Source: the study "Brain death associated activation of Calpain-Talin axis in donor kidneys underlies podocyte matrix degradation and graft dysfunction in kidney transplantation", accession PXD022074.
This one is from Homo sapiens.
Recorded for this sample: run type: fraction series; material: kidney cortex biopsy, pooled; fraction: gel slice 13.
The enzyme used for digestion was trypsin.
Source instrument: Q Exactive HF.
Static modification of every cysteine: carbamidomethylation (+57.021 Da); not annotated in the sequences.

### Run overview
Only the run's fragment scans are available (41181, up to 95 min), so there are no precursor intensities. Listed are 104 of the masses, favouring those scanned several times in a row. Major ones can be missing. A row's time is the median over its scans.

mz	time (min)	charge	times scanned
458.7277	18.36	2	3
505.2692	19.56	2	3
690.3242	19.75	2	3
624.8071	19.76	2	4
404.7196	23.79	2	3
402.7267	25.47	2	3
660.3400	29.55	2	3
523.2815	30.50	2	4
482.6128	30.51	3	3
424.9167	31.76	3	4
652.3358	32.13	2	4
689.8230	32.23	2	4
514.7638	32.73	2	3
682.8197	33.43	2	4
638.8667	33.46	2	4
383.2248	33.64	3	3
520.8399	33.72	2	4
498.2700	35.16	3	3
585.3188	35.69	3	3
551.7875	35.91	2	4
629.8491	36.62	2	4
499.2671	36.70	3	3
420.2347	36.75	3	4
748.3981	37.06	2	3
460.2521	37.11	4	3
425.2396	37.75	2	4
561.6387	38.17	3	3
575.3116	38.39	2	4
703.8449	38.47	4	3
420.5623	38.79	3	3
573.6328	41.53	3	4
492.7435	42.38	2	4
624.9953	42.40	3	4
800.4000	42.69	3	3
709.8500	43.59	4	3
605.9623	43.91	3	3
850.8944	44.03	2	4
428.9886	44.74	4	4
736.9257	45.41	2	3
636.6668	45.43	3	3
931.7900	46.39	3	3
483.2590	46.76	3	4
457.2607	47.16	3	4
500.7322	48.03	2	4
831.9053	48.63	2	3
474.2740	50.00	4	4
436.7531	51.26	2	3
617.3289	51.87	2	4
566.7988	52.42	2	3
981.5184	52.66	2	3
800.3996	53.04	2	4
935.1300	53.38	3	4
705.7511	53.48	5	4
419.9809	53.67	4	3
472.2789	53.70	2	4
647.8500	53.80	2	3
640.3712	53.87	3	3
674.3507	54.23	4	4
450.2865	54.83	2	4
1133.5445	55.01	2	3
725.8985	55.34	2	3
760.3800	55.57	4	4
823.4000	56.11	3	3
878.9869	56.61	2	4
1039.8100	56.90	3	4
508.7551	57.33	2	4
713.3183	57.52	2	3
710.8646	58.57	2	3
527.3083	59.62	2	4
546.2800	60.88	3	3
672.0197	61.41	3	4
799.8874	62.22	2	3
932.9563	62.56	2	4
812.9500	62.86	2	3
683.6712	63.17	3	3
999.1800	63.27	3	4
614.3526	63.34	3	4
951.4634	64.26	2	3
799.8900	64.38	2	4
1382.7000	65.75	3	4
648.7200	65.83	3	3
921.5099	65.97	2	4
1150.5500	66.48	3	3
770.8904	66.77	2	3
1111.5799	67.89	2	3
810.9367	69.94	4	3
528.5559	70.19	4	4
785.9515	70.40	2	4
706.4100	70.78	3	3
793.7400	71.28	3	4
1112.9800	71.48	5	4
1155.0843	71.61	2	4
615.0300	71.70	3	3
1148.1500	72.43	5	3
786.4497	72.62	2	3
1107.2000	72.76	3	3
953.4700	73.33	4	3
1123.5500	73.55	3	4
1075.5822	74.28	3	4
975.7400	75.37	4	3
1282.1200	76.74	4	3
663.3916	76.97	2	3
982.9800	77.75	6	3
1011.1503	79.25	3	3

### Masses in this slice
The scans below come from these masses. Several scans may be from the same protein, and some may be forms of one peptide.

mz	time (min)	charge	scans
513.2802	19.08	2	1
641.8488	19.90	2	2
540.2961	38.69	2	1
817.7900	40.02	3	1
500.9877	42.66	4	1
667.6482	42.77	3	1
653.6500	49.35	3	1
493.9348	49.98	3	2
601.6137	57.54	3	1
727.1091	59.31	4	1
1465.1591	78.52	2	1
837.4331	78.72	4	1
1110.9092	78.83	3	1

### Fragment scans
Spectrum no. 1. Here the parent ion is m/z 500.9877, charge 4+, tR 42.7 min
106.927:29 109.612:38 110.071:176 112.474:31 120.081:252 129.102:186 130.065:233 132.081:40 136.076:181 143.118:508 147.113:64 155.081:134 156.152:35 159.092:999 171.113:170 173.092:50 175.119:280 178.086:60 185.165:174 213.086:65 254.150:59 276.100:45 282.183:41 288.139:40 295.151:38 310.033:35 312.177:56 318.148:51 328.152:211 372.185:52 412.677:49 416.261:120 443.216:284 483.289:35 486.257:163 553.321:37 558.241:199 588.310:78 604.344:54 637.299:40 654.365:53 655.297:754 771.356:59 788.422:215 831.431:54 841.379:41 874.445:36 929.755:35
Peaks accounted for:
y1+ +R 175.119
y2+ +H 312.177
y3+ +M 443.216
y4+ +D 558.241
y5+ +P 655.297
y5++ 328.152
y6+ +W 841.379
b2+ +AV 171.113
b3+ +M(ox) 318.148
y2-NH3+ 295.151
y6-NH3++ 412.677
b3-CH4SO+ 254.150
b14-NH3++ 771.356
a2+ 143.118
int(PG) 155.081
int(PD) 213.086
int(M(ox)GA) 276.100
immonium H 110.071
immonium W 159.092
Peptide call: AVM(ox)GAM(ox)KPGVWWPDMHR
Match probability: 98%
Source protein: Xaa-Pro dipeptidase (PEPD, P12955)
Likely also present: AEAERDVLFPGYTHLQR [z=4] - y3+ 416.261, y4+ 553.321, y5+ 654.365, y7+ 874.445

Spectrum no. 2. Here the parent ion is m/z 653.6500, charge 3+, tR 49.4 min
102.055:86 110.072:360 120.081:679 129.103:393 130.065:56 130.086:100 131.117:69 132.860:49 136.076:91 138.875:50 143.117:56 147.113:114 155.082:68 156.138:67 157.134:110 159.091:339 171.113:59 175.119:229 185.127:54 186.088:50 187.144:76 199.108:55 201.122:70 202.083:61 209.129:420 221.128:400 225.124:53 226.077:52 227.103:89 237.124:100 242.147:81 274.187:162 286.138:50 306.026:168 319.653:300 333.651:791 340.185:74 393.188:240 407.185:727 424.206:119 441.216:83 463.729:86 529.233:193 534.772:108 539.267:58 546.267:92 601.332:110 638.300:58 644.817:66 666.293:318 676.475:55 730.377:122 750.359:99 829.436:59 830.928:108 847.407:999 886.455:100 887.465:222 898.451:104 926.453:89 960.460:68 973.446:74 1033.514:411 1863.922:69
Peaks accounted for:
y1+ +R 175.119
y5+ 546.267
y7+ +GF 750.359
y8+ +P 847.407
y8++ 424.206
b5+ 529.233
b6+ +H 666.293
b6++ 333.651
b7++ +F 407.185
b8+ +L 926.453
b8++ 463.729
a6+ 638.300
a8+ 898.451
int(PG) 155.082
int(NA) 186.088
immonium E 102.055
immonium H 110.072
immonium F 120.081
immonium W 159.091
Peptide call: RDEAGHFLWPGFGENAR
Match probability: 99%
Source protein: Phosphoenolpyruvate carboxykinase [GTP], mitochondrial (PCK2, Q16822)

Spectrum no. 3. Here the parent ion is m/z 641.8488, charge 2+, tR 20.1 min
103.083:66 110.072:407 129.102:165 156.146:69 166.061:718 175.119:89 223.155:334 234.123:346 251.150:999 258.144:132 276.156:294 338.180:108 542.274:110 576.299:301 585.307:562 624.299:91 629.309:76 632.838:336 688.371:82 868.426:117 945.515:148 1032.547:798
Peaks accounted for:
y2+ +EK 276.156
y5+ +HFK 688.371
y7+ +KE 945.515
y8+ +S 1032.547
y9++ +H 585.307
b2+ +IH 251.150
b3+ +S 338.180
y1-H2O+ 129.102
y2-H2O+ 258.144
y9-H2O++ 576.299
a2+ 223.155
prec-H2O++ 632.838
int(KEHF) 542.274
immonium H 110.072
Peptide call: IHSKEHFKEK
Match probability: 99%
Source protein: Xaa-Pro dipeptidase (PEPD, P12955)

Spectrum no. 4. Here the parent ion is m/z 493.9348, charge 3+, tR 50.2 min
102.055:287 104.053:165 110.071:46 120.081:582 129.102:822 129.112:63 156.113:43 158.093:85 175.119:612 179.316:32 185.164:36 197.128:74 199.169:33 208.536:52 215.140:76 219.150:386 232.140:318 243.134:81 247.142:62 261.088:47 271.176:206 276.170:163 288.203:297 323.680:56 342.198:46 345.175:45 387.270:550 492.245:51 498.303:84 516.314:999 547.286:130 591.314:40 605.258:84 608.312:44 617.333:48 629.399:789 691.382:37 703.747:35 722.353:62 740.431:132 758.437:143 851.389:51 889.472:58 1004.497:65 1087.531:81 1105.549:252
Peaks accounted for:
y1+ +R 175.119
y2+ +L 288.203
y3+ +V 387.270
y4+ +E 516.314
y5+ +L 629.399
y6+ +E 758.437
y7+ +M 889.472
y8+ +D 1004.497
y9+ +T 1105.549
y10++ +K 617.333
b2+ +VF 247.142
b5+ +KTD 591.314
b6+ +M 722.353
b7+ +E 851.389
y1-NH3+ 158.093
y2-NH3+ 271.176
y4-H2O+ 498.303
y6-H2O+ 740.431
y9-H2O+ 1087.531
y10-H2O++ 608.312
a2+ 219.150
int(EL-CO) 215.140
int(EL) 243.134
int(ME) 261.088
int(FK) 276.170
int(KTD) 345.175
int(FKTD) 492.245
immonium E 102.055
immonium M 104.053
immonium F 120.081
immonium R 129.112
Peptide call: VFKTDMELEVLR
Match probability: 99%
Source protein: Xaa-Pro dipeptidase (PEPD, P12955)

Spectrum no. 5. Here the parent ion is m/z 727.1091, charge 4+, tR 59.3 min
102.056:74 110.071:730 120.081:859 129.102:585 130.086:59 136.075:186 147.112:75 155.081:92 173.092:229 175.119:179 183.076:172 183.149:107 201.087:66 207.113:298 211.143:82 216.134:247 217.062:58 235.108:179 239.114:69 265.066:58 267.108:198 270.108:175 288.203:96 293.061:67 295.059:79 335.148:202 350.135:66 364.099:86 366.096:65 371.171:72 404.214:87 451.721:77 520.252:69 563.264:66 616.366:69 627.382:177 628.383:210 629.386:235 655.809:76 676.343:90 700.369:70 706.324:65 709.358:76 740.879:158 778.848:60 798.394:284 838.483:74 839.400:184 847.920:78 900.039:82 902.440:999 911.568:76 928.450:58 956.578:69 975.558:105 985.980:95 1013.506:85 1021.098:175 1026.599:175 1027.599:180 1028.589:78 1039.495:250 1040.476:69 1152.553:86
Peaks accounted for:
y1+ +R 175.119
y2+ +C 335.148
y4+ +VE 563.264
y5+ +I 676.343
y7+ +PE 902.440
y7++ 451.721
y8+ +H 1039.495
y8++ 520.252
y12++ 740.879
y13++ +N(deam) 798.394
y14++ +V 847.920
y16++ +FE 985.980
b2+ +EA 201.087
b12++ 655.809
b2-H2O+ 183.076
b3-H2O+ 270.108
a1+ 102.056
a2+ 173.092
int(SF-CO) 207.113
int(SK) 216.134
int(SF) 235.108
int(SFD) 350.135
immonium H 110.071
immonium F 120.081
Peptide call: EASFDGISKFEVN(deam)NTILHPEIVECR
Match probability: 90%
Lower-ranked matches: EASFDGISKFEVNN(deam)TILHPEIVECR - 5%
The fragments leave the site open.
Source protein: Xaa-Pro dipeptidase (PEPD, P12955)

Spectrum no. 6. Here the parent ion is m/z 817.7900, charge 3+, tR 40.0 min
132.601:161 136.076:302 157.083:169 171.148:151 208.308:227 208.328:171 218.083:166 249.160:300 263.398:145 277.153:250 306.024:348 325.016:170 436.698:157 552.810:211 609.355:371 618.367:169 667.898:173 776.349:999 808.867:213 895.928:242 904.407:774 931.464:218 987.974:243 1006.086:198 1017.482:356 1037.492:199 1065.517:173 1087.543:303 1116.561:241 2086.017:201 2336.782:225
Peaks accounted for:
y7+ 776.349
y8+ +Q 904.407
y9+ +L 1017.482
y10+ +V 1116.561
b12++ 618.367
b13++ +V 667.898
b11-H2O++ 552.810
b12-H2O++ 609.355
Peptide call: LRKNPAVQAGSIVVLQGGEETQR selected as M+1
Match probability: 60%
Source protein: Xaa-Pro dipeptidase (PEPD, P12955), if the peptide is right

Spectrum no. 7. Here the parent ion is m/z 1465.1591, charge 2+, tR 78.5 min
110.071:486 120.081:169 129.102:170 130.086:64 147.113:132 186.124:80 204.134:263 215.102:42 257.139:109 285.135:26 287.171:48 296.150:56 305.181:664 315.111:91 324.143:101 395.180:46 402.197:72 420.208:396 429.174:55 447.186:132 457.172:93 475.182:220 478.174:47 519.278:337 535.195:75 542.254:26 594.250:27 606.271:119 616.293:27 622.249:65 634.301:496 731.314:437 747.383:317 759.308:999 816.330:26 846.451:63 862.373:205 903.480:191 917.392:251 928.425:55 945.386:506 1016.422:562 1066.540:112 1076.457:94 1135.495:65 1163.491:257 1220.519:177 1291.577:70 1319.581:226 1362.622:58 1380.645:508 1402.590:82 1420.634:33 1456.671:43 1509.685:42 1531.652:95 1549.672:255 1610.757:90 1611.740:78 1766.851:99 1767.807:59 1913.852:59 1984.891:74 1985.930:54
Peaks accounted for:
y1+ +K 147.113
y2+ +G 204.134
y3+ +T 305.181
y4+ +D 420.208
y5+ +V 519.278
y6+ +D 634.301
y7+ +I 747.383
y8+ +V 846.451
y9+ +G 903.480
y10+ +Y 1066.540
y13+ +PGC 1380.645
y14+ +E 1509.685
b4+ 475.182
b5+ +F 622.249
b6+ +H 759.308
b7+ +W 945.386
b8+ +A 1016.422
b9+ +F 1163.491
b10+ +G 1220.519
b11+ +V 1319.581
b12+ +T 1420.634
b13+ +E 1549.672
y1-H2O+ 129.102
y1-NH3+ 130.086
y2-H2O+ 186.124
y3-H2O+ 287.171
y4-H2O+ 402.197
y6-H2O+ 616.293
y13-H2O+ 1362.622
b4-H2O+ 457.172
b13-H2O+ 1531.652
a4+ 447.186
a6+ 731.314
a7+ 917.392
a9+ 1135.495
int(DV) 215.102
int(FH-CO) 257.139
int(FH) 285.135
int(HW-CO) 296.150
int(PGC) 315.111
int(HW) 324.143
int(HWA) 395.180
int(PGCY) 478.174
int(PGCYG) 535.195
int(FHWA) 542.254
immonium H 110.071
immonium F 120.081
Peptide call: (pyro)-QESFFHWAFGVTEPGCYGVIDVDTGK
Match probability: 99%
Source protein: Xaa-Pro dipeptidase (PEPD, P12955)

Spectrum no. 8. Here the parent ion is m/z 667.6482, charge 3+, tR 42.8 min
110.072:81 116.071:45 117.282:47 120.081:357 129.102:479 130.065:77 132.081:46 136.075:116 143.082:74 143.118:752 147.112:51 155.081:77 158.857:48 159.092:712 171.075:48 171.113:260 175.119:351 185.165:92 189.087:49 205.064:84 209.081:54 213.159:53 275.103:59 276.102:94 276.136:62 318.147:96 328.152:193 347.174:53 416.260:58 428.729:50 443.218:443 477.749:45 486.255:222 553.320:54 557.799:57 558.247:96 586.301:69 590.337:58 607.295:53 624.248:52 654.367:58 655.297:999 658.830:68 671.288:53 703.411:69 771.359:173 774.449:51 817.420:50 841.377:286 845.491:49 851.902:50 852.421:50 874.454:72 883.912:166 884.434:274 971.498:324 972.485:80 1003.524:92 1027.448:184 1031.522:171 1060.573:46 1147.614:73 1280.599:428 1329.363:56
The same neutral mass as scan 1, in a different charge state and at about the same time. The peaks in common include scan 1's b2+, b3+, y1+, y3+, y4+, y5+, y5++ and y6+.
Peaks accounted for:
y1+ +R 175.119
y3+ +MH 443.218
y4+ +D 558.247
y5+ +P 655.297
y5++ 328.152
y6+ +W 841.377
y7+ +W 1027.448
y10+ +PGV 1280.599
b2+ +AV 171.113
b3+ +M(ox) 318.147
a2+ 143.118
int(PG) 155.081
int(M(ox)G) 205.064
int(M(ox)GA) 276.102
int(M(ox)K) 276.136
int(AM(ox)K) 347.174
immonium H 110.072
immonium W 159.092
Peptide call: AVM(ox)GAM(ox)KPGVWWPDMHR
Match probability: 99%
Source protein: Xaa-Pro dipeptidase (PEPD, P12955)
Likely also present: AEAERDVLFPGYTHLQR [z=3] - y3+ 416.260, y4+ 553.320, y5+ 654.367, b7+ 771.359, y7+ 874.454, b9+ 1031.522

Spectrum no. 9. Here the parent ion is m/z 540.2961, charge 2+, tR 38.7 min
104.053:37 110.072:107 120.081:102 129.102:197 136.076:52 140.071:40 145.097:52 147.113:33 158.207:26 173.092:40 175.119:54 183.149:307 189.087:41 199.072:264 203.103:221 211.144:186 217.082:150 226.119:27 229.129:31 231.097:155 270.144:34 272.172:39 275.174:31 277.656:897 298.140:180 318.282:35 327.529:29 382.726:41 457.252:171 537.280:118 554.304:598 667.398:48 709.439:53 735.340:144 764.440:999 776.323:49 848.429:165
Peaks accounted for:
y1+ +R 175.119
y5+ 457.252
y5++ 229.129
y6+ +P 554.304
y6++ 277.656
y8+ +PL 764.440
y8++ 382.726
b2+ +DT 217.082
y6-NH3+ 537.280
b2-H2O+ 199.072
b3-H2O+ 298.140
a2+ 189.087
int(PL-CO) 183.149
int(PL) 211.144
Peptide call: DTVPLPPGGAR
Match probability: 99%
Source protein: Phosphoenolpyruvate carboxykinase [GTP], mitochondrial (PCK2, Q16822)

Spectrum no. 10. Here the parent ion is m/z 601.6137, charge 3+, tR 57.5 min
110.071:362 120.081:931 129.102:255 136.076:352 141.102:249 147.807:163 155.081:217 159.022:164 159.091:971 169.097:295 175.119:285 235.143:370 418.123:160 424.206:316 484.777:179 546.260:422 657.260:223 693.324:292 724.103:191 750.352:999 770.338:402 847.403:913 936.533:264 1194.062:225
Against scan 2, the neutral mass is about 156.11 Da lighter. Recurring here: that scan's y1+, y5+, y7+, y8+ and y8++. Shifted by that mass: scan 2's b8+ to 770.338 (b7+ here).
Peaks accounted for:
y1+ +R 175.119
y5+ 546.260
y6+ +F 693.324
y7+ +G 750.352
y8+ +P 847.403
y8++ 424.206
b6+ 657.260
b7+ +L 770.338
int(PG) 155.081
immonium H 110.071
immonium F 120.081
immonium W 159.091
Peptide call: DEAGHFLWPGFGENAR
Match probability: 90%
Source protein: Phosphoenolpyruvate carboxykinase [GTP], mitochondrial (PCK2, Q16822)

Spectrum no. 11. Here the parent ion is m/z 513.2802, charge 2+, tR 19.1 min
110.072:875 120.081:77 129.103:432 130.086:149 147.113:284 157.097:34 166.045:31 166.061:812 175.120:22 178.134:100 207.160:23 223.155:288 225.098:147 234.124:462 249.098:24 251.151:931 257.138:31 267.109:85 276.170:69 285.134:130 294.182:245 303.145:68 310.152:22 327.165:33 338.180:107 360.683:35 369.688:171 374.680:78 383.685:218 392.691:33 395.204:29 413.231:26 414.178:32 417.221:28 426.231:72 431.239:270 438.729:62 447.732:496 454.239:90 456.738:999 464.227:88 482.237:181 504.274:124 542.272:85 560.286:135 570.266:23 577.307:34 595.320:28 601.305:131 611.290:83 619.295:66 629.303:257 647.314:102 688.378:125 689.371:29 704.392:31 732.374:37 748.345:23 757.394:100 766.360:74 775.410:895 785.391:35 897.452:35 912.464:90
Against scan 3, this peptide measures about 257.14 Da lighter. The peaks in common include scan 3's b2+ and b3+. Shifted by that mass, divided by the ion's charge: scan 3's y5+ to 431.239 (y3+ here), y7+ to 688.378 (y5+ here), y8+ to 775.410 (y6+ here), y9++ to 456.738 (y7++ here).
Peaks accounted for:
y1+ +K 147.113
y2+ +F 294.182
y3+ +H 431.239
y4+ +E 560.286
y5+ +K 688.378
y6+ +S 775.410
y7+ +H 912.464
y7++ 456.738
b2+ +IH 251.151
b3+ +S 338.180
b5+ +KE 595.320
b6+ +H 732.374
y1-H2O+ 129.103
y1-NH3+ 130.086
y2-H2O+ 276.170
y3-H2O+ 413.231
y4-H2O+ 542.272
y6-H2O+ 757.394
y7-H2O++ 447.732
b5-H2O+ 577.307
a2+ 223.155
prec-H2O++ 504.274
int(HS) 225.098
int(EH-H2O) 249.098
int(HF-CO) 257.138
int(EH) 267.109
int(HF) 285.134
int(KEH) 395.204
int(EHF) 414.178
int(HSKE) 482.237
immonium H 110.072
immonium F 120.081
Peptide call: IHSKEHFK
Match probability: 99%
Source protein: Xaa-Pro dipeptidase (PEPD, P12955)

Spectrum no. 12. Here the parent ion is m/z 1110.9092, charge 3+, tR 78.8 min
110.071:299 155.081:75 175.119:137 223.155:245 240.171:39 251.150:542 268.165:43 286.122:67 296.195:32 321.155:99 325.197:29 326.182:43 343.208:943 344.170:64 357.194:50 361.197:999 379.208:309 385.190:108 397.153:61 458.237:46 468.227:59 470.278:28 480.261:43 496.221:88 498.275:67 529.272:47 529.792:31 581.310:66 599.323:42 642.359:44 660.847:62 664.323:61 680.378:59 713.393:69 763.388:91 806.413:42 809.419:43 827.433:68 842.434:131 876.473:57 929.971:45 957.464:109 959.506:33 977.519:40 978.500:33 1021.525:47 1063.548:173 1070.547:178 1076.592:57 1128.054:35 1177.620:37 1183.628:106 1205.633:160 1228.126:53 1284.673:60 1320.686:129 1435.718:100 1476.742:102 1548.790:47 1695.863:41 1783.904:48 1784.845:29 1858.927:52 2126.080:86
Peaks accounted for:
y1+ +R 175.119
y3+ +PA 343.208
y4+ +D 458.237
y5+ +A 529.272
y6+ +L 642.359
y7+ +A 713.393
y8+ +E 842.434
y9+ +D 957.464
y10+ +L 1070.547
y11+ +L 1183.628
y12+ +H 1320.686
y12++ 660.847
y13+ +D 1435.718
y14+ +I 1548.790
y15+ +F 1695.863
y16+ +Y 1858.927
y16++ 929.971
y19+ +PGI 2126.080
y19++ 1063.548
y22++ +TVE 1228.126
y23++ +L 1284.673
b2+ +HL 251.150
b3+ +Q 379.208
b6+ +PGM 664.323
b7+ +V 763.388
b8+ +L 876.473
b9+ +T 977.519
b10+ +V 1076.592
b11+ +E 1205.633
y3-H2O+ 325.197
y3-NH3+ 326.182
b3-H2O+ 361.197
b9-H2O+ 959.506
b9-H2O++ 480.261
b10-H2O++ 529.792
b15-H2O++ 809.419
a2+ 223.155
int(PG) 155.081
int(PGI) 268.165
int(PGM) 286.122
int(PGMV) 385.190
int(PGMVL) 498.275
int(PGMVLT) 599.323
immonium H 110.071
Peptide call: HLQPGMVLTVEPGIYFIDHLLDEALADPAR
Match probability: 99%
Source protein: Xaa-Pro dipeptidase (PEPD, P12955)

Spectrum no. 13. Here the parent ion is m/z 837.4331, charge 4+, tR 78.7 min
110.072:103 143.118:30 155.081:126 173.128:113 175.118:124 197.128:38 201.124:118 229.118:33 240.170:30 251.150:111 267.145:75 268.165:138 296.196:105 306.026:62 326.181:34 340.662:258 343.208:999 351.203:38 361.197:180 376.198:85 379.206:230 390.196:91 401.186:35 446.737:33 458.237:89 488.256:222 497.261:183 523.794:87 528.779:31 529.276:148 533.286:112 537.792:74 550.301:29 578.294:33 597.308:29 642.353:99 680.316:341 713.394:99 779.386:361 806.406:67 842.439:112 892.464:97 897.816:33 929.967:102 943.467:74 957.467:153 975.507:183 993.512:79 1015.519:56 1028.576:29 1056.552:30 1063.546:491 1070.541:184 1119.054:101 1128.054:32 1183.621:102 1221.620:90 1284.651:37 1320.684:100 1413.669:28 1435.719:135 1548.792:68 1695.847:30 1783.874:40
Compared with scan 12, the neutral mass is about 16.00 Da heavier. The peaks in common include that scan's y11+, y12+, y13+, y14+, y15+, y16++, y19++ and y23++. Moved by the same mass: that scan's b6+ to 680.316, b7+ to 779.386, b8+ to 892.464, b9+ to 993.512, b11+ to 1221.620.
Peaks accounted for:
y1+ +R 175.118
y3+ +PA 343.208
y4+ +D 458.237
y5+ +A 529.276
y6+ +L 642.353
y7+ +A 713.394
y8+ +E 842.439
y9+ +D 957.467
y10+ +L 1070.541
y11+ +L 1183.621
y12+ +H 1320.684
y13+ +D 1435.719
y14+ +I 1548.792
y15+ +F 1695.847
y16++ +Y 929.967
y19++ +PGI 1063.546
y20++ +E 1128.054
y23++ +LTV 1284.651
b2+ +HL 251.150
b3+ +Q 379.206
b5+ +PG 533.286
b5++ 267.145
b6+ +M(ox) 680.316
b6++ 340.662
b7+ +V 779.386
b7++ 390.196
b8+ +L 892.464
b8++ 446.737
b9+ +T 993.512
b9++ 497.261
b11+ +VE 1221.620
y3-NH3+ 326.181
y20-H2O++ 1119.054
b3-H2O+ 361.197
b9-H2O+ 975.507
b9-H2O++ 488.256
b10-H2O++ 537.792
int(PG) 155.081
int(TV-CO) 173.128
int(TV) 201.124
int(VE) 229.118
int(PGI) 268.165
int(PGM(ox)V) 401.186
int(PGIYF) 578.294
immonium H 110.072
Peptide call: HLQPGM(ox)VLTVEPGIYFIDHLLDEALADPAR
Match probability: 99%
Source protein: Xaa-Pro dipeptidase (PEPD, P12955)

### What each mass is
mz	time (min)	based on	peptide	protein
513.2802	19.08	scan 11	IHSKEHFK	PEPD
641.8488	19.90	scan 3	IHSKEHFKEK	PEPD
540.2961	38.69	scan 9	DTVPLPPGGAR	PCK2
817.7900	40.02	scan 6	LRKNPAVQAGSIVVLQGGEETQR selected as M+1 (uncertain)	PEPD, if the peptide is right
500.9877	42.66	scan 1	AVM(ox)GAM(ox)KPGVWWPDMHR	PEPD
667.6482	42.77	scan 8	AVM(ox)GAM(ox)KPGVWWPDMHR	PEPD
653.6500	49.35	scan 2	RDEAGHFLWPGFGENAR	PCK2
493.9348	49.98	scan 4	VFKTDMELEVLR	PEPD
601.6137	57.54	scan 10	DEAGHFLWPGFGENAR	PCK2
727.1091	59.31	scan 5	EASFDGISKFEVN(deam)NTILHPEIVECR (site uncertain)	PEPD
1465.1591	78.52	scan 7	(pyro)-QESFFHWAFGVTEPGCYGVIDVDTGK	PEPD
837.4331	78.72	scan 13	HLQPGM(ox)VLTVEPGIYFIDHLLDEALADPAR	PEPD
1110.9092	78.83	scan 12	HLQPGMVLTVEPGIYFIDHLLDEALADPAR	PEPD

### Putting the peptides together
- Scans 1, 3, 4, 5, 7, 8, 11, 12 and 13: 7 peptides of Xaa-Pro dipeptidase (PEPD, P12955). These scans cover residues 67-92, 111-120, 160-196, 315-331 and 402-431 of its 493 residues. Scan 6 may belong here too.
- Scans 2, 9 and 10: 3 peptides of Phosphoenolpyruvate carboxykinase [GTP], mitochondrial (PCK2, Q16822). These scans cover residues 118-128 and 537-553 of its 640 residues.